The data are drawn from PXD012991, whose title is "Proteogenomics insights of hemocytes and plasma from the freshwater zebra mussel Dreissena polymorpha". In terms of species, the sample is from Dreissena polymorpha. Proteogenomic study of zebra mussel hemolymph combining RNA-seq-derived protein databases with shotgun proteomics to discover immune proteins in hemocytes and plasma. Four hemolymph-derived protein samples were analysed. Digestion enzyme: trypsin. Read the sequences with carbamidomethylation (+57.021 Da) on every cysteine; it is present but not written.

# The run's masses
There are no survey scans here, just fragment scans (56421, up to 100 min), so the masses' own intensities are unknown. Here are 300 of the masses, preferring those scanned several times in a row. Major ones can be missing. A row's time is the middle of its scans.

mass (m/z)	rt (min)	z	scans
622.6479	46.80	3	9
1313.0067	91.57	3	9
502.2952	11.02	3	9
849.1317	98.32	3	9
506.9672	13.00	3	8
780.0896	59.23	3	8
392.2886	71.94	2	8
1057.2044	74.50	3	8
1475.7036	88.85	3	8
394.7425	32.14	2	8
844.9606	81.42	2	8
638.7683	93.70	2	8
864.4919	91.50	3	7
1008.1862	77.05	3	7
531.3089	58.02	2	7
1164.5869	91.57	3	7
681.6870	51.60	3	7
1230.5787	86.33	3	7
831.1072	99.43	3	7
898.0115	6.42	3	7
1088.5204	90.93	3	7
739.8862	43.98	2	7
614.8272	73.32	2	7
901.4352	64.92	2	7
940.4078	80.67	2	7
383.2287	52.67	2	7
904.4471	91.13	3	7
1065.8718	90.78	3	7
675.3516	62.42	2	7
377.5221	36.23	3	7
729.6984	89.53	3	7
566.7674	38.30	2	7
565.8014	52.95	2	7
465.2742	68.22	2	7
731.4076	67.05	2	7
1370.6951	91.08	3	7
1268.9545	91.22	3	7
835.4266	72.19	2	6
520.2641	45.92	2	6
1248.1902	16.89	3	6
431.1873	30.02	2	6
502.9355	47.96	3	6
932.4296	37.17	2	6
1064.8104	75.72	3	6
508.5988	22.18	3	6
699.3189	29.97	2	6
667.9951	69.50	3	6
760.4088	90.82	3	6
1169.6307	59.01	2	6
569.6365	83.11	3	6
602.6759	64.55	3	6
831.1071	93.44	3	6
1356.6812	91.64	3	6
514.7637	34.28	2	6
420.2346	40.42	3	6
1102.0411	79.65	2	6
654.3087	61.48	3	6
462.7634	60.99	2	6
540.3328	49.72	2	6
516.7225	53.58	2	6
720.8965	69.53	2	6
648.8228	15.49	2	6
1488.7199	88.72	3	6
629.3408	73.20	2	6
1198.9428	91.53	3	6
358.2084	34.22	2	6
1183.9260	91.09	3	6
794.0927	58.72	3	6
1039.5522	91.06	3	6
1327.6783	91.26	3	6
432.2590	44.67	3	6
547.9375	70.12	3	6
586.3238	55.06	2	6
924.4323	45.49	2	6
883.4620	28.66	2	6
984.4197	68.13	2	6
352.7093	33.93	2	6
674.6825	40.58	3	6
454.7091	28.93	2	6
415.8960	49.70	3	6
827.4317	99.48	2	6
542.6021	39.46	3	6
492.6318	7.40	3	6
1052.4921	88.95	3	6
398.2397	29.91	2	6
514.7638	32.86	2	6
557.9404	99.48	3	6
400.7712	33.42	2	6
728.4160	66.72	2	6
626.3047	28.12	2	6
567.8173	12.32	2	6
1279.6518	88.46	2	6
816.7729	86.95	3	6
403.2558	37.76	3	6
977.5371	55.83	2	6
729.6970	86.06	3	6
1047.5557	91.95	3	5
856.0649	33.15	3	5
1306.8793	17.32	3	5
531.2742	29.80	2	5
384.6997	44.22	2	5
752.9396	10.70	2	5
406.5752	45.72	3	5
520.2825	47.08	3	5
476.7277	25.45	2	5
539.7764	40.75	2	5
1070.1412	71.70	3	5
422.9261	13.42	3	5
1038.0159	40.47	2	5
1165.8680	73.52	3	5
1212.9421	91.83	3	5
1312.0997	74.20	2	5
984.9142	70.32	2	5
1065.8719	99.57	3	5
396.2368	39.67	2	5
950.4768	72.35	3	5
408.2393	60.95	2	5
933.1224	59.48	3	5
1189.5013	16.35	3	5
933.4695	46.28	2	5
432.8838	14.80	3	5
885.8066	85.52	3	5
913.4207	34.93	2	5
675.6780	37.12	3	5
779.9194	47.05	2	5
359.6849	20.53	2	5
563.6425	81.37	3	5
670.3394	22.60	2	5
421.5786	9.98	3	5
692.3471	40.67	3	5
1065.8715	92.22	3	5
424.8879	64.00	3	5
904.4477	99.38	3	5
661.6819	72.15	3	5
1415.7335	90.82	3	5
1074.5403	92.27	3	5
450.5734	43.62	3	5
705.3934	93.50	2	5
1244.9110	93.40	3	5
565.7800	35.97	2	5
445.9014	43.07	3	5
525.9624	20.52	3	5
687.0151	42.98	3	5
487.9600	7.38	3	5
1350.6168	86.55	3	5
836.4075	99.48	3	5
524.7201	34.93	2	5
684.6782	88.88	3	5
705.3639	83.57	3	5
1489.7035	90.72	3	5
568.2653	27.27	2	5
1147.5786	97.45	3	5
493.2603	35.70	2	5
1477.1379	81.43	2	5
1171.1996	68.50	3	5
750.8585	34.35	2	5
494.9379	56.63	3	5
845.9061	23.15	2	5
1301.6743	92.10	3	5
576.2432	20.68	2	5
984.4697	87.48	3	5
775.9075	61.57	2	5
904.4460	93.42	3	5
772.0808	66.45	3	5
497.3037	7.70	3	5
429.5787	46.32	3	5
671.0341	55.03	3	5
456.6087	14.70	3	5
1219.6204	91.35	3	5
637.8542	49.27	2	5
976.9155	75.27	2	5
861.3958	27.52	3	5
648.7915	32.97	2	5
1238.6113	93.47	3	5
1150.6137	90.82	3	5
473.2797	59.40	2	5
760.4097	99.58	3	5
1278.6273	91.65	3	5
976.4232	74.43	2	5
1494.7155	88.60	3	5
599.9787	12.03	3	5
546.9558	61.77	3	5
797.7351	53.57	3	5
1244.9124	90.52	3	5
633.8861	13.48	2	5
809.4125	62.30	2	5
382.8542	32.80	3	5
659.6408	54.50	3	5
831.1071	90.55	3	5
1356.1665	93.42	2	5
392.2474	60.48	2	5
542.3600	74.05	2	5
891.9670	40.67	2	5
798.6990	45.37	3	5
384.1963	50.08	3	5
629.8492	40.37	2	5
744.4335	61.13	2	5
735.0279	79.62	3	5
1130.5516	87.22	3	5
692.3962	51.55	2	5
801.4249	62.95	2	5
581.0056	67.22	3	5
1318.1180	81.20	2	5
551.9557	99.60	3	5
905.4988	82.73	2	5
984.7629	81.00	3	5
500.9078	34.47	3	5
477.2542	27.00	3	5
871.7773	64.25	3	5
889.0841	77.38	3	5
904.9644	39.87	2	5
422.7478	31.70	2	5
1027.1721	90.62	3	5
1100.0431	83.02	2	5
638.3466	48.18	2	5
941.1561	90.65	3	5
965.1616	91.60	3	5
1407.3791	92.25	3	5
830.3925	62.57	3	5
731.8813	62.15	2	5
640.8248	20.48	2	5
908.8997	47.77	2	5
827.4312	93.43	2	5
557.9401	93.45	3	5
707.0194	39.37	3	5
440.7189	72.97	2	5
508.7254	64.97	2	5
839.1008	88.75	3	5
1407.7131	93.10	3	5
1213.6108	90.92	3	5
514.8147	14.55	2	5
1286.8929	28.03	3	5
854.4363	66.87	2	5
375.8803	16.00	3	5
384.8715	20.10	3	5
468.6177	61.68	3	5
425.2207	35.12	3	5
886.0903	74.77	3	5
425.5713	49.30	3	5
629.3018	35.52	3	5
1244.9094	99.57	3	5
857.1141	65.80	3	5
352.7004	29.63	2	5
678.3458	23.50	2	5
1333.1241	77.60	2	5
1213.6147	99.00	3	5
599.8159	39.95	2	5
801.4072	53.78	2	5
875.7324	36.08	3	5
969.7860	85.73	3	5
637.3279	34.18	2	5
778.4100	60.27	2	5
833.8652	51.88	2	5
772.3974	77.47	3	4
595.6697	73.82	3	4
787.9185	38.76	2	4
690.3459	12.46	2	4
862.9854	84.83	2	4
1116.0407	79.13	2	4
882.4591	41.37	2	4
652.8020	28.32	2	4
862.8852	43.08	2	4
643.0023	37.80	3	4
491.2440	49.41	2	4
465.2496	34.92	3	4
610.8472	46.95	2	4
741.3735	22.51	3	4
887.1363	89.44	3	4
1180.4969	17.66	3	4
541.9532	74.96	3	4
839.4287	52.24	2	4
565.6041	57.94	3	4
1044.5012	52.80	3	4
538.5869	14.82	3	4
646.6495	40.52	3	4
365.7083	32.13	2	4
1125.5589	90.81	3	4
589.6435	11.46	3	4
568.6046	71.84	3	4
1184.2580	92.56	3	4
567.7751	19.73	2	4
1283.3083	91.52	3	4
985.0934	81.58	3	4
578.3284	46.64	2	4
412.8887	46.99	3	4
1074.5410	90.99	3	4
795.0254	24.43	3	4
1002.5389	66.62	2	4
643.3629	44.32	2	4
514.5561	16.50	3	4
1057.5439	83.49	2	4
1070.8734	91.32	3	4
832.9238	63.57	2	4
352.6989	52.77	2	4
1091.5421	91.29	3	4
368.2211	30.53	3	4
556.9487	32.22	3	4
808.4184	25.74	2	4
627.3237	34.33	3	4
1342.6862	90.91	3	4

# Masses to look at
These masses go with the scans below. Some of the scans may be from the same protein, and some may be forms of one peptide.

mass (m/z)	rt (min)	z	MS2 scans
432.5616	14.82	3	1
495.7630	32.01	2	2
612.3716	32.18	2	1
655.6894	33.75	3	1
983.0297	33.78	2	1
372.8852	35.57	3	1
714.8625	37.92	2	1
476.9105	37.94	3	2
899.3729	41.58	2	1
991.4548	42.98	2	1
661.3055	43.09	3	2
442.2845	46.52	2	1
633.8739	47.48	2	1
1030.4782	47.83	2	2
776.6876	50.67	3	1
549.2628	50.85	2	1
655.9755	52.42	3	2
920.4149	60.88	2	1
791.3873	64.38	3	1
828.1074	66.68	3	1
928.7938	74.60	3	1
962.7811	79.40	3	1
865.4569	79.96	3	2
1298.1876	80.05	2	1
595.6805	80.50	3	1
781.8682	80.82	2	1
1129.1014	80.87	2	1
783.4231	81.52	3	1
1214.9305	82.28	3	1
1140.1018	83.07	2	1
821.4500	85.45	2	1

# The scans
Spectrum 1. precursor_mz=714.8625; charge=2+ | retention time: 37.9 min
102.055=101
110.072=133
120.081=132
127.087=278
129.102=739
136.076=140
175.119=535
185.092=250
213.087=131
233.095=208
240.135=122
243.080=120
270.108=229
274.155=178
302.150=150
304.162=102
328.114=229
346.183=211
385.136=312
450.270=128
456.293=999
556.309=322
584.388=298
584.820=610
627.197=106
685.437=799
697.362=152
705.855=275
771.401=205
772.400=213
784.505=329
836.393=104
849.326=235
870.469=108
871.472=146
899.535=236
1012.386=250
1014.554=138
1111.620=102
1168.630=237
Top candidate: EMGPDDVTKPAIR (0.99)
Protein: Methenyltetrahydrofolate synthase domain-containing protein (DPMN_070751, A0A9D3Z3N2)
Assignments: a(1) = 102.055, y(1) = 175.119, internal PD-CO = 185.092, internal PD = 213.087, a(2) = 233.095, b(2)-H2O = 243.080, internal GPD = 270.108, internal PDD = 328.114, internal GPDD = 385.136, y(8)²⁺ = 450.270, y(4) = 456.293, y(10)²⁺ = 556.309, y(5) = 584.388, y(11)²⁺ = 584.820, y(6) = 685.437, precursor-H2O²⁺ = 705.855, y(7) = 784.505, y(8) = 899.535, y(9) = 1014.554, y(10) = 1111.620, y(11) = 1168.630

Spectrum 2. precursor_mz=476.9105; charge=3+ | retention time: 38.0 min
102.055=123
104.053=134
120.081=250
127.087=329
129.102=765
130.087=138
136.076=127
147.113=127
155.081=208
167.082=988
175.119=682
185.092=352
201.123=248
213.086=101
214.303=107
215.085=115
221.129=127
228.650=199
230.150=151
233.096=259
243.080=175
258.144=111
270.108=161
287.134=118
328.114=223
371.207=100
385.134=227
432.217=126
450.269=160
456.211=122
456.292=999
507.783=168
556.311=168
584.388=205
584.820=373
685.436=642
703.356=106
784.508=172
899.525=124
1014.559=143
The same neutral mass as scan 1, in a different charge state and at about the same time. Recurring here: scan 1's y(5), y(6), y(7), y(8), y(8)²⁺, y(9), y(10)²⁺ and y(11)²⁺.
Top candidate: EMGPDDVTKPAIR (0.99)
Protein: Methenyltetrahydrofolate synthase domain-containing protein (DPMN_070751, A0A9D3Z3N2)
Assignments: a(1) = 102.055, Imm-M = 104.053, internal GP-CO = 127.087, internal GP = 155.081, y(1) = 175.119, internal PD-CO = 185.092, internal VT = 201.123, internal PD = 213.086, y(4)²⁺ = 228.650, internal TK = 230.150, a(2) = 233.096, b(2)-H2O = 243.080, internal GPD = 270.108, internal PDD = 328.114, y(10)³⁺ = 371.207, internal GPDD = 385.134, y(8)²⁺ = 450.269, y(4) = 456.292, y(9)²⁺ = 507.783, y(10)²⁺ = 556.311, y(5) = 584.388, y(11)²⁺ = 584.820, y(6) = 685.436, y(7) = 784.508, y(8) = 899.525, y(9) = 1014.559

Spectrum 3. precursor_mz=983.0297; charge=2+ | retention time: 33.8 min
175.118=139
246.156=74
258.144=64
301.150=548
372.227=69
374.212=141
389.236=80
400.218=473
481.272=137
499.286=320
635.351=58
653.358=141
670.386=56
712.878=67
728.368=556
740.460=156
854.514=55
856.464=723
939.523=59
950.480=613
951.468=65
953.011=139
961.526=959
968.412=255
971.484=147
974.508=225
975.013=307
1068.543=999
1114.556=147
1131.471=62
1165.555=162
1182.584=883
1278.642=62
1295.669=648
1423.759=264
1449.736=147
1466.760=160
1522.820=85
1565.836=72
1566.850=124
Top candidate: TAQVVK(+43.01)INPDKPQEQAR (0.90)
Protein: Methenyltetrahydrofolate synthase domain-containing protein (DPMN_070751, A0A9D3Z3N2)
Assignments: y(1) = 175.118, y(2) = 246.156, b(3) = 301.150, y(3) = 374.212, b(4) = 400.218, b(5)-H2O = 481.272, b(5) = 499.286, b(6)-NH3 = 653.358, b(6) = 670.386, y(6) = 728.368, y(7) = 856.464, y(8) = 971.484, precursor-NH3²⁺ = 974.508, precursor-NH3²⁺ 13C = 975.013, y(9) = 1068.543, y(10)-NH3 = 1165.555, y(10) = 1182.584, y(11)-NH3 = 1278.642, y(11) = 1295.669, y(12)-NH3 = 1449.736, y(12) = 1466.760, y(13) = 1565.836, y(13) 13C = 1566.850

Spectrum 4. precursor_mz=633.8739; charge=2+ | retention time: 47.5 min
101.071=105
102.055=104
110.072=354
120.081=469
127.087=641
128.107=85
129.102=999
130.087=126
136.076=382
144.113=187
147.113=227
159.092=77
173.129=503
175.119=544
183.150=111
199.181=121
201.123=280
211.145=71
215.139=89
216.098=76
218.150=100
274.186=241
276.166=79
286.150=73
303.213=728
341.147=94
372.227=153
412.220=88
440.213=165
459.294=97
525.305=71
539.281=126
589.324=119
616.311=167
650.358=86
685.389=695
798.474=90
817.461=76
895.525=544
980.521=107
Top candidate: TVK(+43.01)PIPENVVK (0.90)
Protein: Constitutive coactivator of PPAR-gamma-like protein 1 (DPMN_118690, A0A9D4JLZ0)
Assignments: Imm-E = 102.055, y(1)-H2O = 129.102, y(1)-NH3 = 130.087, y(1) = 147.113, a(2) = 173.129, b(2) = 201.123, internal PEN = 341.147, b(3) = 372.227, internal PENV = 440.213, y(4) = 459.294, y(9)-NH3²⁺ = 525.305, internal PENVV = 539.281, y(6) = 685.389, y(7) = 798.474, y(8) = 895.525

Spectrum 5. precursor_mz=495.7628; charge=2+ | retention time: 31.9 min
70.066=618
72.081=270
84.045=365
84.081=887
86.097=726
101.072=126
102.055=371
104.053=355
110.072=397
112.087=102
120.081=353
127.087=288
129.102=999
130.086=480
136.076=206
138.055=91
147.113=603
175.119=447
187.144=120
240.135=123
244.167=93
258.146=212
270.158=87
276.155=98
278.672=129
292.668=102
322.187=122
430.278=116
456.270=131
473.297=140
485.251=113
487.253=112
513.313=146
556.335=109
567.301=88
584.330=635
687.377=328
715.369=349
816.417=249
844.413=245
Top candidate: RLWQMEK (0.99)
Protein: Methenyltetrahydrofolate synthase domain-containing protein (DPMN_070751, A0A9D3Z3N2)
Assignments: Imm-E-H2O = 84.045, Imm-K-NH3 = 84.081, Imm-L/I = 86.097, Imm-Q = 101.072, Imm-E = 102.055, Imm-M = 104.053, Imm-R-NH3 = 112.087, y(1)-H2O = 129.102, y(1)-NH3 = 130.086, y(1) = 147.113, y(2)-H2O = 258.146, y(2) = 276.155, b(4)²⁺ = 292.668, b(3) = 456.270, precursor-NH3²⁺ = 487.253, a(4) = 556.335, b(4)-NH3 = 567.301, b(4) = 584.330, a(5) = 687.377, b(5) = 715.369, a(6) = 816.417, b(6) = 844.413

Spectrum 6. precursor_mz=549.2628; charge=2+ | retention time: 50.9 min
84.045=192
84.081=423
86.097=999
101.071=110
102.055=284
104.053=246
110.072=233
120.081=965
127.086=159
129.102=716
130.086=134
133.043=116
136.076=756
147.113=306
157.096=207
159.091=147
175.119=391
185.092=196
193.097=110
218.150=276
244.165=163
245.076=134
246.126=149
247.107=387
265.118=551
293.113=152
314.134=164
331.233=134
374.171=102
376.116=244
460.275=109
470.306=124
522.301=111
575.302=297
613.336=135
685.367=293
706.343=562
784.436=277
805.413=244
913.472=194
Top candidate: EYVMDEIAK (0.99)
Protein: Constitutive coactivator of PPAR-gamma-like protein 1 (DPMN_118690, A0A9D4JLZ0)
Assignments: Imm-E-H2O = 84.045, Imm-K-NH3 = 84.081, Imm-L/I = 86.097, a(1) = 102.055, Imm-M = 104.053, y(1)-H2O = 129.102, y(1)-NH3 = 130.086, Imm-Y = 136.076, y(1) = 147.113, y(2) = 218.150, internal DE = 245.076, a(2) = 265.118, b(2) = 293.113, y(3) = 331.233, b(3)-H2O = 374.171, internal MDE = 376.116, y(4) = 460.275, y(5) = 575.302, y(6) = 706.343, y(7) = 805.413

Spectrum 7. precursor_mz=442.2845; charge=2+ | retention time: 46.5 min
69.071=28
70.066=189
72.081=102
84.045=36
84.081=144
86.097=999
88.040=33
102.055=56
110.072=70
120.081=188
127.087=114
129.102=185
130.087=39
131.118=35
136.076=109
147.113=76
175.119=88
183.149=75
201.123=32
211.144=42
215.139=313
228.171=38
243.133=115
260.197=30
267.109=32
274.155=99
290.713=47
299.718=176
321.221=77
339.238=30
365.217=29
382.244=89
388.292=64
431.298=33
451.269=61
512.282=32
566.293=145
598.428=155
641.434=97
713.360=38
Top candidate: LEPIK(+43.01)LK (0.45) / (+43.01)-LEPIKLK (0.05) / another sequence or form (0.50)
The site of the modification is ambiguous.
Protein: Methenyltetrahydrofolate synthase domain-containing protein (DPMN_070751, A0A9D3Z3N2), if the peptide is right
Assignments for the first candidate: Imm-P = 70.066, Imm-E-H2O = 84.045, Imm-K-NH3 = 84.081, Imm-L/I = 86.097, Imm-E = 102.055, y(1)-H2O = 129.102, y(1)-NH3 = 130.087, y(1) = 147.113, internal PI-CO = 183.149, internal PI = 211.144, a(2) = 215.139, b(2) = 243.133, y(2) = 260.197, y(5)²⁺ = 321.221, internal PIK(+43.01) = 382.244, y(3) = 431.298, y(5) = 641.434

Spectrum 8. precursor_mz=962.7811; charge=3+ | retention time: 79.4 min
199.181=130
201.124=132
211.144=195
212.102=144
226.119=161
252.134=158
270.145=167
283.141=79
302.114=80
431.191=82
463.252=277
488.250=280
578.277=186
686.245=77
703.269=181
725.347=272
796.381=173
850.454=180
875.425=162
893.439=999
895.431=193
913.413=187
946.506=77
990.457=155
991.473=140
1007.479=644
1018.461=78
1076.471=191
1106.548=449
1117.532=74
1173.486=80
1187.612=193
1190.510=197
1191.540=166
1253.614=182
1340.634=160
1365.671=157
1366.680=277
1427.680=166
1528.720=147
Top candidate: WDTEGNPLYNPATSSFVNPAFDNTTK (0.99)
Protein: Integrin beta (DPMN_036861, A0A9D4MDC5)
Assignments: internal PL = 211.144, internal NP = 212.102, internal PAT-H2O = 252.134, internal PAT = 270.145, internal NPA = 283.141, b(2) = 302.114, internal PAFD = 431.191, y(4) = 463.252, internal NPLY = 488.250, y(5) = 578.277, b(6)-NH3 = 686.245, b(6) = 703.269, y(6) = 725.347, y(7) = 796.381, y(8)-H2O = 875.425, y(8) = 893.439, b(8) = 913.413, y(9)-NH3 = 990.457, y(9) = 1007.479, b(9) = 1076.471, y(10) = 1106.548, b(10)-NH3 = 1173.486, b(10) = 1190.510, y(11) = 1253.614, y(13) = 1427.680, y(14) = 1528.720

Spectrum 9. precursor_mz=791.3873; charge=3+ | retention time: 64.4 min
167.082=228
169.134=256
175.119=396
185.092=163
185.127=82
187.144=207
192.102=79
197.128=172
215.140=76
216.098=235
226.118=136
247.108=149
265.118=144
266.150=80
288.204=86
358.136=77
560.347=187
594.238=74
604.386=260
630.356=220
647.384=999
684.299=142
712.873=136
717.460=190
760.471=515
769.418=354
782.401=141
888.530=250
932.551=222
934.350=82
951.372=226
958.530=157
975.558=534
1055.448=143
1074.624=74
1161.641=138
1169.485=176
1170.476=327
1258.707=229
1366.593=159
Top candidate: YTEAENQDYPSVSQISTK(+43.01)IR (0.90)
Protein: Integrin beta (DPMN_036861, A0A9D4MDC5)
Assignments: internal PS-H2O = 167.082, y(1) = 175.119, internal PS = 185.092, internal SQ = 216.098, b(2)-H2O = 247.108, b(2) = 265.118, y(2) = 288.204, internal NQD = 358.136, y(4) = 560.347, b(5) = 594.238, y(5)-NH3 = 630.356, y(5) = 647.384, y(6) = 760.471, y(7) = 888.530, b(8)-NH3 = 934.350, b(8) = 951.372, y(8)-NH3 = 958.530, y(8) = 975.558, y(9) = 1074.624, y(10) = 1161.641, y(11) = 1258.707

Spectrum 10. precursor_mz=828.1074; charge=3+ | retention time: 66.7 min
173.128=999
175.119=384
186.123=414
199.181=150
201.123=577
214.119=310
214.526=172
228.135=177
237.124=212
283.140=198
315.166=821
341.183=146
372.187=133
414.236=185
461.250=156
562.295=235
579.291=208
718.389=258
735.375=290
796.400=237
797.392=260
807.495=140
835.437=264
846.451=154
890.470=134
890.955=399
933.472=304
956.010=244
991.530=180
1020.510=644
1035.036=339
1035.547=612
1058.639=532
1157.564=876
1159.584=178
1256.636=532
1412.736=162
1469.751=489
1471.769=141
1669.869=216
Top candidate: SINVSALQSLGGVVHSSQGVTGTQR (0.99)
Protein: Fibronectin type-III domain-containing protein (DPMN_005633, A0A9D4MSK6)
Assignments: a(2) = 173.128, y(1) = 175.119, internal NV-CO = 186.123, b(2) = 201.123, internal NV = 214.119, internal IN = 228.135, b(3) = 315.166, internal NVSA = 372.187, b(4) = 414.236, y(4) = 461.250, y(5) = 562.295, y(11)²⁺ = 579.291, y(7) = 718.389, y(15)²⁺ = 735.375, y(17)²⁺ = 835.437, y(8) = 846.451, y(18)-H2O²⁺ = 890.470, y(18)-NH3²⁺ = 890.955, y(9) = 933.472, y(19)²⁺ = 956.010, y(20)²⁺ = 991.530, y(10) = 1020.510, y(21)²⁺ = 1035.036, y(21)²⁺ 13C = 1035.547, y(11) = 1157.564, y(12) = 1256.636, y(14) = 1412.736, y(15) = 1469.751, y(17) = 1669.869

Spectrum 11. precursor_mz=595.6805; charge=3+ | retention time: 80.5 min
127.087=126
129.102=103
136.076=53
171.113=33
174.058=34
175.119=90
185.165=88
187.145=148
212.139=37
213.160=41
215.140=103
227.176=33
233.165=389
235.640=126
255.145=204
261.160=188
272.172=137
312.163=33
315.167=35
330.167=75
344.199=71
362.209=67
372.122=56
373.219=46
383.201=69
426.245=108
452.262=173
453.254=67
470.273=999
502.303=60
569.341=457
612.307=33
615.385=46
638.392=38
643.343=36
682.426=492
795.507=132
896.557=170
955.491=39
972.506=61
Top candidate: FLTLDAGK(+43.01)TLLVPTPR (0.90)
Protein: Methenyltetrahydrofolate synthase domain-containing protein (DPMN_070751, A0A9D3Z3N2)
Assignments: y(1) = 175.119, internal LV-CO = 185.165, internal LT-CO = 187.145, internal LV = 213.160, internal LT = 215.140, internal LL = 227.176, a(2) = 233.165, y(4)²⁺ = 235.640, y(2)-NH3 = 255.145, b(2) = 261.160, y(2) = 272.172, internal TLD = 330.167, b(3)-H2O = 344.199, b(3) = 362.209, y(3) = 373.219, y(4)-H2O = 452.262, y(4) = 470.273, y(5) = 569.341, b(6)-H2O = 643.343, y(6) = 682.426, y(7) = 795.507, y(8) = 896.557

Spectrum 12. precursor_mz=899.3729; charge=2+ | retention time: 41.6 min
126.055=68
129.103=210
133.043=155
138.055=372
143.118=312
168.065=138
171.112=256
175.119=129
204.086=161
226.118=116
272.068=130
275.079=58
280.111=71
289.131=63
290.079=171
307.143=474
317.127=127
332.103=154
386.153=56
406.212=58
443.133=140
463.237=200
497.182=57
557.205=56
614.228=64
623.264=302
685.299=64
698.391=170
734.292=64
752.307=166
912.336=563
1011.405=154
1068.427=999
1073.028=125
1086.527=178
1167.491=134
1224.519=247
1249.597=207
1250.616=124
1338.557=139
Top candidate: GLECNGVGVCECGVCK (0.99)
Protein: Integrin beta (DPMN_036861, A0A9D4MDC5)
Assignments: y(1)-H2O = 129.103, Imm-C(cam) = 133.043, a(2) = 143.118, b(2) = 171.112, internal EC-H2O = 272.068, internal CN = 275.079, y(2)-H2O = 289.131, internal EC = 290.079, y(2) = 307.143, internal GVC = 317.127, internal CNG = 332.103, y(3) = 406.212, y(4) = 463.237, b(5)-NH3 = 557.205, b(6)-NH3 = 614.228, y(5) = 623.264, y(6)-H2O = 734.292, y(6) = 752.307, y(7) = 912.336, y(8) = 1011.405, y(9) = 1068.427, y(10) = 1167.491, y(11) = 1224.519, y(12) = 1338.557

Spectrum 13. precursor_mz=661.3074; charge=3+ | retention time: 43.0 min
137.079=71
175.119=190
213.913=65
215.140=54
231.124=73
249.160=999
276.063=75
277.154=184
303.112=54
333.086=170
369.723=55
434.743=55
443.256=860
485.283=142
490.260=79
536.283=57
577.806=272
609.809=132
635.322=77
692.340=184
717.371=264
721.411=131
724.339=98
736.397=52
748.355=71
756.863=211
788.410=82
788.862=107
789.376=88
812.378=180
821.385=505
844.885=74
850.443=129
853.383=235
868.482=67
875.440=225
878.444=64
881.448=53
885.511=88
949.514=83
Top candidate: YIEENDM(+15.99)ADFPRPVNR (0.99)
Protein: Methenyltetrahydrofolate synthase domain-containing protein (DPMN_070751, A0A9D3Z3N2)
Assignments: y(1) = 175.119, a(2) = 249.160, b(2) = 277.154, y(6)²⁺ = 369.723, y(7)-NH3²⁺ = 434.743, y(7)²⁺ = 443.256, y(4) = 485.283, y(9)²⁺ = 536.283, y(10)-CH4SO²⁺ = 577.806, y(10)²⁺ = 609.809, y(12)-CH4SO²⁺ = 692.340, y(6)-NH3 = 721.411, y(12)²⁺ = 724.339, y(13)-CH4SO²⁺ = 756.863, y(13)²⁺ = 788.862, y(14)-CH4SO²⁺ = 821.385, y(14)²⁺ = 853.383, y(7)-NH3 = 868.482, y(7) = 885.511
Probable second peptide in the scan: CDGLSAPATICR, charge 2, m/z 660.81; its peaks: b(2) = 276.063, b(3) = 333.086, y(6) = 717.371, y(7) = 788.410, y(8) = 875.440

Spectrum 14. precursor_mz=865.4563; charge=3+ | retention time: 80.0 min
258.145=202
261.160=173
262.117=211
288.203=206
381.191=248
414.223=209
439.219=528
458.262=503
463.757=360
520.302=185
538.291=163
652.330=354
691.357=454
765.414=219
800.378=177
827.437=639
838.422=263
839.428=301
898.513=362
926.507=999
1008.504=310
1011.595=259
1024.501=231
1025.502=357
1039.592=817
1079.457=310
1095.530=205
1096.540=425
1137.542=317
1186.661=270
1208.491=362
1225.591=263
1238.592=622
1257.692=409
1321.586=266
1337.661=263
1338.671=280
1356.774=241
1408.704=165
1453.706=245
Top candidate: IRENSINVIFAVTEDQLNVYEK (0.99)
Protein: Integrin beta (DPMN_036861, A0A9D4MDC5)
Assignments: y(2)-H2O = 258.145, internal IF = 261.160, b(7)²⁺ = 414.223, y(3) = 439.219, b(8)²⁺ = 463.757, b(9)²⁺ = 520.302, y(4) = 538.291, y(5) = 652.330, y(6) = 765.414, b(7) = 827.437, a(8) = 898.513, b(8) = 926.507, y(8) = 1008.504, a(9) = 1011.595, b(9) = 1039.592, y(9) = 1137.542, b(10) = 1186.661, y(10) = 1238.592, b(11) = 1257.692, y(11) = 1337.661, y(11) 13C = 1338.671, b(12) = 1356.774, y(12) = 1408.704

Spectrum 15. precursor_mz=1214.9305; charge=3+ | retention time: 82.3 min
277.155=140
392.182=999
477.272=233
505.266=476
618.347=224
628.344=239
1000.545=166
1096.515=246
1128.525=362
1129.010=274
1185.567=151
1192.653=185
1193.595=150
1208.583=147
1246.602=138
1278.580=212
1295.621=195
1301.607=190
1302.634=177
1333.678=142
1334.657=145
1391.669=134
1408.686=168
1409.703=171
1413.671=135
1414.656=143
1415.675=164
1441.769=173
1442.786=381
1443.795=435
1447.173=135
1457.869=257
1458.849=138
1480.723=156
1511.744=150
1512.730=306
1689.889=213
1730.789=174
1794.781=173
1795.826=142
Top candidate: LYDIIIQNLGEIPN(+0.98)LHGIEDDESLQQEM(+15.99)QTR with an M+1 precursor (0.75) / another sequence or form (0.25)
Protein: Signal recognition particle subunit SRP68 (DPMN_025743, A0A9D4RC41), if the peptide is right
Assignments: b(2) = 277.155, b(3) = 392.182, a(4) = 477.272, b(4) = 505.266, b(5) = 618.347, b(18)-H2O²⁺ = 1000.545, y(19)²⁺ = 1129.010, precursor-H2O³⁺ = 1208.583, y(22)²⁺ = 1278.580, y(25)-H2O²⁺ = 1447.173, y(26)-CH4SO²⁺ = 1480.723, y(26)²⁺ = 1512.730, y(15)-CH4SO = 1730.789, y(15) = 1794.781

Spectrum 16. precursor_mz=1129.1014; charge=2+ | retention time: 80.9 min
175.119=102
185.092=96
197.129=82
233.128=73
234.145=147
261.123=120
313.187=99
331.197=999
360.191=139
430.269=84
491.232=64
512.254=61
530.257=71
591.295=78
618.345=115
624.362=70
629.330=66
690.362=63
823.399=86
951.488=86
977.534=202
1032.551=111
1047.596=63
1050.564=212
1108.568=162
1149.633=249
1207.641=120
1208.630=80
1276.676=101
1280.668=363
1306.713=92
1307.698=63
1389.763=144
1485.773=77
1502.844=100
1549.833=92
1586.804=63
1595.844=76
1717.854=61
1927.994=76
Top candidate: LGFGSFVDKVVMPYVSTVPSK (0.99)
Protein: Integrin beta (DPMN_036861, A0A9D4MDC5)
Assignments: internal PS = 185.092, internal VP = 197.129, internal PY-CO = 233.128, y(2) = 234.145, internal PY = 261.123, y(3)-H2O = 313.187, y(3) = 331.197, internal PYV = 360.191, y(4) = 430.269, internal VMPY = 491.232, b(6)-H2O = 591.295, y(6) = 618.345, b(7)-H2O = 690.362, b(8) = 823.399, b(9) = 951.488, y(9) = 977.534, b(10)-H2O = 1032.551, b(10) = 1050.564, y(10) = 1108.568, b(11) = 1149.633, y(11) = 1207.641, b(12) = 1280.668, y(12) = 1306.713, y(14) = 1549.833

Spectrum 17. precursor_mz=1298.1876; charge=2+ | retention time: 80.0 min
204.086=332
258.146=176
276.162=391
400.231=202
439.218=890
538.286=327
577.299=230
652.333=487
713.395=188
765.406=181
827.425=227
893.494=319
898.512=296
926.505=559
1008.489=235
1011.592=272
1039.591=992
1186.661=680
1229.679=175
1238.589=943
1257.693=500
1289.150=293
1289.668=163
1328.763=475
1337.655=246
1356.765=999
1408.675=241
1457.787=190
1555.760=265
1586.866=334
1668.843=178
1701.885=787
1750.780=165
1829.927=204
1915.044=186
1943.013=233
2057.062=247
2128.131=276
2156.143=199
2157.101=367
Top candidate: IRENSINVIFAVTEDQLNVYEK with an M+1 precursor (0.90)
Protein: Integrin beta (DPMN_036861, A0A9D4MDC5)
Assignments: y(2)-H2O = 258.146, y(3) = 439.218, y(4) = 538.286, y(5) = 652.333, b(6) = 713.395, y(6) = 765.406, b(7) = 827.425, a(8) = 898.512, b(8) = 926.505, y(8) = 1008.489, a(9) = 1011.592, b(9) = 1039.591, b(10) = 1186.661, y(10) = 1238.589, b(11) = 1257.693, precursor-NH3²⁺ = 1289.150, a(12) = 1328.763, y(11) = 1337.655, b(12) = 1356.765, y(12) = 1408.675, b(13) = 1457.787, y(13) = 1555.760, b(14) = 1586.866, y(14) = 1668.843, b(15) = 1701.885, b(16) = 1829.927, b(17) = 1943.013, b(18) = 2057.062, a(19) = 2128.131, b(19) = 2156.143

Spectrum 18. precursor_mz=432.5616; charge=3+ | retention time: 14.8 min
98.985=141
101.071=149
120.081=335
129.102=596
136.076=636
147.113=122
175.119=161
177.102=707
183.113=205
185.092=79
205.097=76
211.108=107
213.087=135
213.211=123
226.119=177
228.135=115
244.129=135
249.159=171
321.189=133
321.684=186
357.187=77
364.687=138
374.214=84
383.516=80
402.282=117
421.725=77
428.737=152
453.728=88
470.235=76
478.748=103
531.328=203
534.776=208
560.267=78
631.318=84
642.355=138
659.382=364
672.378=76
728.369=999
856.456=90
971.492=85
Relative to scan 3, the neutral mass is about 669.38 Da lighter. The peaks in common include scan 3's y(1), y(3), y(6), y(7) and y(8).
Top candidate: INPDKPQEQAR (0.99)
Protein: Methenyltetrahydrofolate synthase domain-containing protein (DPMN_070751, A0A9D3Z3N2)
Assignments: Imm-Q = 101.071, y(1) = 175.119, b(2)-NH3 = 211.108, b(2) = 228.135, y(3)-NH3 = 357.187, y(6)²⁺ = 364.687, y(3) = 374.214, y(7)²⁺ = 428.737, y(9)²⁺ = 534.776, y(5) = 631.318, y(6) = 728.369, y(7) = 856.456, y(8) = 971.492

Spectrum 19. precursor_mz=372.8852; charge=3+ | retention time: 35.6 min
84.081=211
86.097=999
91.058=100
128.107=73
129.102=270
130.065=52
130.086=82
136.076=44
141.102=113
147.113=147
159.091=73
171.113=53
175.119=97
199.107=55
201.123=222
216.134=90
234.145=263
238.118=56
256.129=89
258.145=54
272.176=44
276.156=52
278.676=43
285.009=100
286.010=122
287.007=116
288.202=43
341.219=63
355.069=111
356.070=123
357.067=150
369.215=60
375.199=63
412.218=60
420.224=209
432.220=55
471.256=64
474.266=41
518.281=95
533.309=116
Top candidate: SKPTGIIWSK (0.99)
Protein: Methenyltetrahydrofolate synthase domain-containing protein (DPMN_070751, A0A9D3Z3N2)
Assignments: Imm-K-NH3 = 84.081, Imm-L/I = 86.097, y(1)-H2O = 129.102, y(1)-NH3 = 130.086, y(1) = 147.113, Imm-W = 159.091, internal GI = 171.113, b(2)-NH3 = 199.107, b(2) = 216.134, y(2) = 234.145, internal PTG-H2O = 238.118, internal PTG = 256.129, internal PTGI = 369.215, y(3) = 420.224, b(5) = 471.256, y(4) = 533.309

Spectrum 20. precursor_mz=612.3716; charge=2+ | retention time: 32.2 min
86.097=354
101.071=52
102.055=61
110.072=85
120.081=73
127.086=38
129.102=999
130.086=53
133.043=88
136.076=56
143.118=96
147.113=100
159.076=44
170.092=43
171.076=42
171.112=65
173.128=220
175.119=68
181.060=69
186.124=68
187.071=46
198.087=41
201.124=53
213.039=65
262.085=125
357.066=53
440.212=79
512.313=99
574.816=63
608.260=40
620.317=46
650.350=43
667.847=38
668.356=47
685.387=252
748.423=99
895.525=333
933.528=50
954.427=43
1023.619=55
Compared with scan 4, the neutral mass is about 43.00 Da lighter. Shared peaks include scan 4's b(2), y(1), y(6) and y(8).
Top candidate: TVKPIPENVVK (0.90)
Protein: Constitutive coactivator of PPAR-gamma-like protein 1 (DPMN_118690, A0A9D4JLZ0)
Assignments: Imm-L/I = 86.097, Imm-E = 102.055, y(1)-H2O = 129.102, y(1)-NH3 = 130.086, y(1) = 147.113, a(2) = 173.128, b(2) = 201.124, internal PENV = 440.212, y(9)²⁺ = 512.313, internal PIPENV = 650.350, y(6)-NH3 = 668.356, y(6) = 685.387, b(7)-NH3 = 748.423, y(8) = 895.525, y(9) = 1023.619

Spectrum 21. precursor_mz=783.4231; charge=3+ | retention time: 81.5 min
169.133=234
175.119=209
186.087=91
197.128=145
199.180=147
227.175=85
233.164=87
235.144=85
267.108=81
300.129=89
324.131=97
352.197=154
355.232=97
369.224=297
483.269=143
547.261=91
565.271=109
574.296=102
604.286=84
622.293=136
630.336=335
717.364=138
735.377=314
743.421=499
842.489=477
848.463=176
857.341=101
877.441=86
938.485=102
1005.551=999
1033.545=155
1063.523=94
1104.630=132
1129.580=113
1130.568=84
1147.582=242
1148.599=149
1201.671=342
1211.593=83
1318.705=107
Top candidate: EHGLQGILGQNPVYVIFNPPR (0.99)
Protein: Constitutive coactivator of PPAR-gamma-like protein 1 (DPMN_118690, A0A9D4JLZ0)
Assignments: internal PV-CO = 169.133, y(1) = 175.119, internal QG = 186.087, internal PV = 197.128, internal IL-CO = 199.180, internal IL = 227.175, b(2) = 267.108, internal GQN = 300.129, b(3) = 324.131, y(3)-NH3 = 352.197, y(3) = 369.224, y(4) = 483.269, b(5)-H2O = 547.261, b(5) = 565.271, b(11)²⁺ = 574.296, b(6)-H2O = 604.286, b(6) = 622.293, y(5) = 630.336, b(7)-H2O = 717.364, b(7) = 735.377, y(6) = 743.421, y(7) = 842.489, b(8) = 848.463, y(8) = 1005.551, b(10) = 1033.545, y(9) = 1104.630, b(11)-H2O = 1129.580, b(11)-NH3 = 1130.568, b(11) = 1147.582, y(10) = 1201.671

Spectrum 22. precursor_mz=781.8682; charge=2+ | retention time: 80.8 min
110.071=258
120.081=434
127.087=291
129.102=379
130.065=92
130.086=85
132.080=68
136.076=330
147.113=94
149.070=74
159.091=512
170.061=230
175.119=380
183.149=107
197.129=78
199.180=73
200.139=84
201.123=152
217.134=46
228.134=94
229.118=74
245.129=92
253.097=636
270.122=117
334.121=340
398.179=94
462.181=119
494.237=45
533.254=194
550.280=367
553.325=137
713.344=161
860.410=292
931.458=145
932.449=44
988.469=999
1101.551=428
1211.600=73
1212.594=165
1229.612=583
Top candidate: WM(+15.99)QLGAFYPFMR (0.99)
Protein: P-type domain-containing protein (DPMN_025947, A0A9D4LRZ4)
Assignments: Imm-F = 120.081, Imm-Y = 136.076, Imm-W = 159.091, y(1) = 175.119, internal PF-CO = 217.134, internal PF = 245.129, b(2)-CH4SO = 270.122, b(2) = 334.121, b(3)-CH4SO = 398.179, b(3) = 462.181, y(4)-NH3 = 533.254, y(4) = 550.280, y(5) = 713.344, y(6) = 860.410, y(8) = 988.469, y(9) = 1101.551, y(10)-NH3 = 1212.594, y(10) = 1229.612

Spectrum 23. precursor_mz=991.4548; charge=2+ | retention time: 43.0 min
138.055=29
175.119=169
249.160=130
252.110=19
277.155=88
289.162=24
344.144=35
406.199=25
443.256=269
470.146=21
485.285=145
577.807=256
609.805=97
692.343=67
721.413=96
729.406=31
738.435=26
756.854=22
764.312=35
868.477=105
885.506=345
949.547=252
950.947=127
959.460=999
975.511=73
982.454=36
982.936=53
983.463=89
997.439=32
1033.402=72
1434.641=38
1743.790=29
The same neutral mass as scan 13, at another charge and at about the same time. Shared peaks include that scan's b(2), y(1), y(4), y(7) and y(10)²⁺.
Top candidate: YIEENDM(+15.99)ADFPRPVNR (0.99)
Protein: Methenyltetrahydrofolate synthase domain-containing protein (DPMN_070751, A0A9D3Z3N2)
Assignments: y(1) = 175.119, a(2) = 249.160, b(2) = 277.155, y(2) = 289.162, b(3) = 406.199, y(4) = 485.285, y(10)-CH4SO²⁺ = 577.807, y(10)²⁺ = 609.805, y(6)-NH3 = 721.413, y(6) = 738.435, b(6) = 764.312, y(7)-NH3 = 868.477, y(7) = 885.506, precursor-CH4SO²⁺ = 959.460, precursor-H2O²⁺ = 982.454, precursor-NH3²⁺ = 982.936, b(15)-CH4SO = 1743.790

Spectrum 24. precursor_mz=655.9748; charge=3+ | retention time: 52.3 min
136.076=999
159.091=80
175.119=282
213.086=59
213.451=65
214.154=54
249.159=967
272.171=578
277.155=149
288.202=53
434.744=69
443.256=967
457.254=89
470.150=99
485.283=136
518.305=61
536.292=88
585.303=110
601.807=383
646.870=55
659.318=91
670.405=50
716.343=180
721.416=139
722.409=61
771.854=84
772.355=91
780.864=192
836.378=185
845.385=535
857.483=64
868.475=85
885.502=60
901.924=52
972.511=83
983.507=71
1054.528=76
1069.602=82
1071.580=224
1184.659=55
Compared with scan 23, the neutral mass is about 15.99 Da lighter. The peaks in common include scan 23's b(2), y(1), y(4) and y(7). Moved by the same mass, divided by the ion's charge: scan 23's y(10)²⁺ to 601.807.
Top candidate: YIEENDMADFPRPVNR (0.99)
Protein: Methenyltetrahydrofolate synthase domain-containing protein (DPMN_070751, A0A9D3Z3N2)
Assignments: Imm-Y = 136.076, y(1) = 175.119, a(2) = 249.159, b(2) = 277.155, y(7)-NH3²⁺ = 434.744, y(7)²⁺ = 443.256, y(4) = 485.283, y(9)²⁺ = 536.292, y(10)²⁺ = 601.807, y(11)²⁺ = 659.318, y(12)²⁺ = 716.343, y(6)-NH3 = 721.416, y(13)-H2O²⁺ = 771.854, y(13)-NH3²⁺ = 772.355, y(13)²⁺ = 780.864, y(14)-H2O²⁺ = 836.378, y(14)²⁺ = 845.385, y(7)-NH3 = 868.475, y(7) = 885.502, y(15)²⁺ = 901.924, y(8)-NH3 = 983.507

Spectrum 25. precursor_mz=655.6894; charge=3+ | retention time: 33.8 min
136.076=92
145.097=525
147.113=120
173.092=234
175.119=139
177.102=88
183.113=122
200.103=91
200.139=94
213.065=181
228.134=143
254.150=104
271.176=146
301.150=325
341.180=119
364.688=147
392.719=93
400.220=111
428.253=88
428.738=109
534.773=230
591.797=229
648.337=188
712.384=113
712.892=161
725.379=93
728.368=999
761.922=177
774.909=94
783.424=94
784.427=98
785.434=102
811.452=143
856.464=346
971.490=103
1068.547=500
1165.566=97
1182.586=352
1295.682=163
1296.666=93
The same neutral mass as scan 3, in a different charge state and at about the same time. The peaks in common include scan 3's b(4), y(1), y(6), y(7), y(8), y(9), y(10) and y(11).
Top candidate: TAQVVK(+43.01)INPDKPQEQAR (0.80) / another sequence or form (0.20)
Protein: Methenyltetrahydrofolate synthase domain-containing protein (DPMN_070751, A0A9D3Z3N2), if the peptide is right
Assignments: a(2) = 145.097, b(2) = 173.092, y(1) = 175.119, internal AQ = 200.103, internal QV-CO = 200.139, internal QV = 228.134, internal VK(+43.01) = 271.176, b(3) = 301.150, internal PDK = 341.180, y(6)²⁺ = 364.688, b(4) = 400.220, y(7)²⁺ = 428.738, y(9)²⁺ = 534.773, y(10)²⁺ = 591.797, y(11)²⁺ = 648.337, y(12)-NH3²⁺ = 725.379, y(6) = 728.368, y(13)-NH3²⁺ = 774.909, y(13)²⁺ = 783.424, y(7) = 856.464, y(8) = 971.490, y(9) = 1068.547, y(10)-NH3 = 1165.566, y(10) = 1182.586, y(11) = 1295.682

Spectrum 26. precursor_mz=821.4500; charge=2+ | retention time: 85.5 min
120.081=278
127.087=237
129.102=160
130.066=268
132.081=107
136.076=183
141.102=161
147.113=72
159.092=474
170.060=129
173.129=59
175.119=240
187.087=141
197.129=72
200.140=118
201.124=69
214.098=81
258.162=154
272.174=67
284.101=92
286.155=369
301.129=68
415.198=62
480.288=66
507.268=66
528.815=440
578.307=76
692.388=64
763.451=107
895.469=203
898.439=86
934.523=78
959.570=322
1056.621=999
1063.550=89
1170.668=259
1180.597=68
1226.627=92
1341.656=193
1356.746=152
Top candidate: VWWNPPVFLSGALR (0.98)
Protein: Constitutive coactivator of PPAR-gamma-like protein 1 (DPMN_118690, A0A9D4JLZ0)
Assignments: Imm-F = 120.081, Imm-W = 159.092, internal LS-CO = 173.129, y(1) = 175.119, internal PV = 197.129, internal LS = 201.124, a(2) = 258.162, b(2) = 286.155, internal WN = 301.129, y(9)²⁺ = 480.288, y(10)²⁺ = 528.815, y(7) = 763.451, y(9) = 959.570, y(10) = 1056.621, y(11) = 1170.668, y(12) = 1356.746

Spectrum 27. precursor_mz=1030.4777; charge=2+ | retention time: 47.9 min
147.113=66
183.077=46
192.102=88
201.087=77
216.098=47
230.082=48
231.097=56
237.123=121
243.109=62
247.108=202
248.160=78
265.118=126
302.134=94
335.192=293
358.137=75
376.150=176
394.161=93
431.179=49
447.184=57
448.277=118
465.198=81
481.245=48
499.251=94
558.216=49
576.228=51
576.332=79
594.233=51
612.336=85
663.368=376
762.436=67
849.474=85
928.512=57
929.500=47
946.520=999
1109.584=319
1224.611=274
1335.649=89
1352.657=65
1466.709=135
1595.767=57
Compared with scan 9, the neutral mass is about 312.20 Da lighter. The peaks in common include scan 9's b(2). Shifted by that mass: scan 9's y(5) to 335.192 (y(3) here), y(6) to 448.277 (y(4) here), y(7) to 576.332 (y(5) here), y(8) to 663.368 (y(6) here), y(9) to 762.436 (y(7) here).
Top candidate: YTEAENQDYPSVSQISTK (0.99)
Protein: Integrin beta (DPMN_036861, A0A9D4MDC5)
Assignments: y(1) = 147.113, internal EA-H2O = 183.077, internal EA = 201.087, internal SQ = 216.098, internal TE = 231.097, a(2) = 237.123, internal NQ = 243.109, b(2)-H2O = 247.108, y(2) = 248.160, b(2) = 265.118, internal TEA = 302.134, y(3) = 335.192, internal NQD = 358.137, b(3)-H2O = 376.150, b(3) = 394.161, internal TEAE = 431.179, b(4)-H2O = 447.184, y(4) = 448.277, b(4) = 465.198, internal PSVSQ = 499.251, b(5)-H2O = 576.228, y(5) = 576.332, internal PSVSQI = 612.336, y(6) = 663.368, y(7) = 762.436, y(8) = 849.474, y(9)-H2O = 928.512, y(9)-NH3 = 929.500, y(9) = 946.520, y(10) = 1109.584, y(11) = 1224.611, y(12)-NH3 = 1335.649, y(12) = 1352.657, y(13) = 1466.709, y(14) = 1595.767

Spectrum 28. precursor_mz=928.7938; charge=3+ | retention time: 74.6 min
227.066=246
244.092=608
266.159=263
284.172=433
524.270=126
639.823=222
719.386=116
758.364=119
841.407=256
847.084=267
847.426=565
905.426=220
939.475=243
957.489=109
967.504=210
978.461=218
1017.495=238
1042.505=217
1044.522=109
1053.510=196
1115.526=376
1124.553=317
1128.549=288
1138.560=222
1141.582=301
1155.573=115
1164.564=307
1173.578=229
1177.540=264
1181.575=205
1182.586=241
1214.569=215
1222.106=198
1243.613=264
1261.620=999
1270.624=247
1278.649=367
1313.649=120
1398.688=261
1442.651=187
Top candidate: DQPPTLDAN(+0.98)LYGVHPFYLNVEDHK with an M+1 precursor (0.70) / DQPPTLDANLYGVHPFYLNVEDHK with an M+2 precursor (0.20)
The extra dalton could be deamidation or an isotope peak.
Protein: P-type domain-containing protein (DPMN_025947, A0A9D4LRZ4)
Assignments for the first candidate: b(2)-NH3 = 227.066, b(2) = 244.092, y(2)-H2O = 266.159, y(2) = 284.172, internal PPTLD = 524.270, y(8) = 1017.495, b(20)²⁺ = 1128.549, y(9) = 1164.564, y(20)²⁺ = 1173.578, y(21)²⁺ = 1222.106, y(10)-H2O = 1243.613, y(10) = 1261.620, y(22)²⁺ = 1270.624, y(11) = 1398.688

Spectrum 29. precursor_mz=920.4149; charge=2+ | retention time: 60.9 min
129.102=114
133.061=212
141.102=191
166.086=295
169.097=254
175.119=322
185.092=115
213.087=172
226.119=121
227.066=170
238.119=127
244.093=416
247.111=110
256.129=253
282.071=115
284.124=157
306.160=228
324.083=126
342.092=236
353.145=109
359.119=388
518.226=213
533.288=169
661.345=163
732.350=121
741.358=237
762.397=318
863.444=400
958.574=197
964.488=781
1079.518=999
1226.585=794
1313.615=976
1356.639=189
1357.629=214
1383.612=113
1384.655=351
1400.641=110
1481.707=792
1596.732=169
Top candidate: DQDPASFDTTTQNIMR (0.99)
Protein: P-type domain-containing protein (DPMN_025947, A0A9D4LRZ4)
Assignments: internal PA-CO = 141.102, internal PA = 169.097, y(1) = 175.119, internal DP-CO = 185.092, internal DP = 213.087, b(2)-NH3 = 227.066, internal PAS-H2O = 238.119, b(2) = 244.093, internal PAS = 256.129, internal DPA = 284.124, y(2) = 306.160, b(3)-NH3 = 342.092, b(3) = 359.119, internal PASFD = 518.226, y(4) = 533.288, y(5) = 661.345, y(13)-H2O²⁺ = 732.350, y(13)²⁺ = 741.358, y(6) = 762.397, y(7) = 863.444, y(8) = 964.488, y(9) = 1079.518, y(10) = 1226.585, y(11) = 1313.615, y(12) = 1384.655, y(13) = 1481.707, y(14) = 1596.732

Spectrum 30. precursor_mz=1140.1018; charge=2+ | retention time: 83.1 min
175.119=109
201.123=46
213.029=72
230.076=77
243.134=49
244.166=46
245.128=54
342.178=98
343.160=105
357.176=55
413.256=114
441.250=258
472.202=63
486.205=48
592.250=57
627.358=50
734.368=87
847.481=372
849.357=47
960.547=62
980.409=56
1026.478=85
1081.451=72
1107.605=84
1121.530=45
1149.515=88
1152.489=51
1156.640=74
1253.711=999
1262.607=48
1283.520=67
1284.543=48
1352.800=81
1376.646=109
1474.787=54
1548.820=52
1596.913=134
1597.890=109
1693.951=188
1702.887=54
Top candidate: NDLENPPFVPPVILGQSLSDK (0.99)
Protein: P-type domain-containing protein (DPMN_025947, A0A9D4LRZ4)
Assignments: internal SL = 201.123, b(2) = 230.076, internal LE = 243.134, internal PF = 245.128, internal PPF = 342.178, b(3) = 343.160, internal LEN = 357.176, internal PPFV = 441.250, b(4) = 472.202, y(12)²⁺ = 627.358, y(7) = 734.368, y(16)²⁺ = 847.481, y(9) = 960.547, b(9) = 1026.478, y(11) = 1156.640, y(12) = 1253.711, y(13) = 1352.800, y(15) = 1596.913, y(16) = 1693.951

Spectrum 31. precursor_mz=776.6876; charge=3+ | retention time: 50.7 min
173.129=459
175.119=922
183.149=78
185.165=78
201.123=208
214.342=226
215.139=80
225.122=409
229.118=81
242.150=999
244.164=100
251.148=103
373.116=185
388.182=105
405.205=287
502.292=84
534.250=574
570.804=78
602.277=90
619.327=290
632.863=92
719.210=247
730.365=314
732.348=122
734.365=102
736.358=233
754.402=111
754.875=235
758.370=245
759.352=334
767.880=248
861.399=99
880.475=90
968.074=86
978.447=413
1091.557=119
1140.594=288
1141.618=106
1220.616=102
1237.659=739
Top candidate: LQMPCDGCEPPYSYKNQLK (0.90)
Protein: Integrin beta (DPMN_036861, A0A9D4MDC5)
Assignments: b(2)-NH3 = 225.122, b(2) = 242.150, internal PCD = 373.116, y(4) = 502.292, y(9)²⁺ = 570.804, y(10)²⁺ = 619.327, internal PCDGCE = 719.210, internal PPYSYK = 736.358, y(12)-H2O²⁺ = 754.875, y(7) = 880.475, y(16)²⁺ = 978.447, y(9) = 1140.594, y(10)-NH3 = 1220.616, y(10) = 1237.659

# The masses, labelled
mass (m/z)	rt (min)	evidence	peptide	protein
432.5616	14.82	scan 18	INPDKPQEQAR	Methenyltetrahydrofolate synthase domain-containing protein (A0A9D3Z3N2)
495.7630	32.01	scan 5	RLWQMEK	Methenyltetrahydrofolate synthase domain-containing protein (A0A9D3Z3N2)
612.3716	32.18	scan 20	TVKPIPENVVK	Constitutive coactivator of PPAR-gamma-like protein 1 (A0A9D4JLZ0)
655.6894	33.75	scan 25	TAQVVK(+43.01)INPDKPQEQAR (uncertain)	Methenyltetrahydrofolate synthase domain-containing protein (A0A9D3Z3N2), if the peptide is right
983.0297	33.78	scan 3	TAQVVK(+43.01)INPDKPQEQAR	Methenyltetrahydrofolate synthase domain-containing protein (A0A9D3Z3N2)
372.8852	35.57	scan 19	SKPTGIIWSK	Methenyltetrahydrofolate synthase domain-containing protein (A0A9D3Z3N2)
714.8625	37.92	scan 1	EMGPDDVTKPAIR	Methenyltetrahydrofolate synthase domain-containing protein (A0A9D3Z3N2)
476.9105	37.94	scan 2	EMGPDDVTKPAIR	Methenyltetrahydrofolate synthase domain-containing protein (A0A9D3Z3N2)
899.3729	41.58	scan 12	GLECNGVGVCECGVCK	Integrin beta (A0A9D4MDC5)
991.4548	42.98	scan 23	YIEENDM(+15.99)ADFPRPVNR	Methenyltetrahydrofolate synthase domain-containing protein (A0A9D3Z3N2)
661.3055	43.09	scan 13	YIEENDM(+15.99)ADFPRPVNR	Methenyltetrahydrofolate synthase domain-containing protein (A0A9D3Z3N2)
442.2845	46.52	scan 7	LEPIK(+43.01)LK (only a guess)	Methenyltetrahydrofolate synthase domain-containing protein (A0A9D3Z3N2), if the peptide is right
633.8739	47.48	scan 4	TVK(+43.01)PIPENVVK	Constitutive coactivator of PPAR-gamma-like protein 1 (A0A9D4JLZ0)
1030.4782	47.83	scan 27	YTEAENQDYPSVSQISTK	Integrin beta (A0A9D4MDC5)
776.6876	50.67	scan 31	LQMPCDGCEPPYSYKNQLK	Integrin beta (A0A9D4MDC5)
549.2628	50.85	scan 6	EYVMDEIAK	Constitutive coactivator of PPAR-gamma-like protein 1 (A0A9D4JLZ0)
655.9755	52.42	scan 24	YIEENDMADFPRPVNR	Methenyltetrahydrofolate synthase domain-containing protein (A0A9D3Z3N2)
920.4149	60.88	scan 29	DQDPASFDTTTQNIMR	P-type domain-containing protein (A0A9D4LRZ4)
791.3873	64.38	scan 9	YTEAENQDYPSVSQISTK(+43.01)IR	Integrin beta (A0A9D4MDC5)
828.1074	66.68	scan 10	SINVSALQSLGGVVHSSQGVTGTQR	Fibronectin type-III domain-containing protein (A0A9D4MSK6)
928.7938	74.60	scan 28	DQPPTLDAN(+0.98)LYGVHPFYLNVEDHK with an M+1 precursor (uncertain)	P-type domain-containing protein (A0A9D4LRZ4)
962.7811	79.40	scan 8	WDTEGNPLYNPATSSFVNPAFDNTTK	Integrin beta (A0A9D4MDC5)
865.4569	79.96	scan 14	IRENSINVIFAVTEDQLNVYEK	Integrin beta (A0A9D4MDC5)
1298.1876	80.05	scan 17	IRENSINVIFAVTEDQLNVYEK with an M+1 precursor	Integrin beta (A0A9D4MDC5)
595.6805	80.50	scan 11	FLTLDAGK(+43.01)TLLVPTPR	Methenyltetrahydrofolate synthase domain-containing protein (A0A9D3Z3N2)
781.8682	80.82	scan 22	WM(+15.99)QLGAFYPFMR	P-type domain-containing protein (A0A9D4LRZ4)
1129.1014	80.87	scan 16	LGFGSFVDKVVMPYVSTVPSK	Integrin beta (A0A9D4MDC5)
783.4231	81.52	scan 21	EHGLQGILGQNPVYVIFNPPR	Constitutive coactivator of PPAR-gamma-like protein 1 (A0A9D4JLZ0)
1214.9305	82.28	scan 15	LYDIIIQNLGEIPN(+0.98)LHGIEDDESLQQEM(+15.99)QTR with an M+1 precursor (uncertain)	Signal recognition particle subunit SRP68 (A0A9D4RC41), if the peptide is right
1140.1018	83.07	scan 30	NDLENPPFVPPVILGQSLSDK	P-type domain-containing protein (A0A9D4LRZ4)
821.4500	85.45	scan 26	VWWNPPVFLSGALR	Constitutive coactivator of PPAR-gamma-like protein 1 (A0A9D4JLZ0)

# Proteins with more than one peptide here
- Scans 1, 2, 3, 5, 11, 13, 18, 19, 23 and 24: 7 peptides of Methenyltetrahydrofolate synthase domain-containing protein (DPMN_070751, A0A9D3Z3N2). These scans cover residues 39-51, 57-72, 95-127, 255-264 and 278-284 of its 326 residues. Scans 7 and 25 may belong here too.
- Scans 4, 6, 20, 21 and 26: 4 peptides of Constitutive coactivator of PPAR-gamma-like protein 1 (DPMN_118690, A0A9D4JLZ0). These scans cover residues 136-149, 176-196, 215-223 and 267-277 of its 320 residues.
- Scans 8, 9, 12, 14, 16, 17, 27 and 31: 7 peptides of Integrin beta (DPMN_036861, A0A9D4MDC5). These scans cover residues 50-89, 175-214, 475-490 and 646-671 of its 680 residues.
- Scans 22, 28, 29 and 30: 4 peptides of P-type domain-containing protein (DPMN_025947, A0A9D4LRZ4). These scans cover residues 295-318, 551-571, 677-688 and 697-712 of its 954 residues.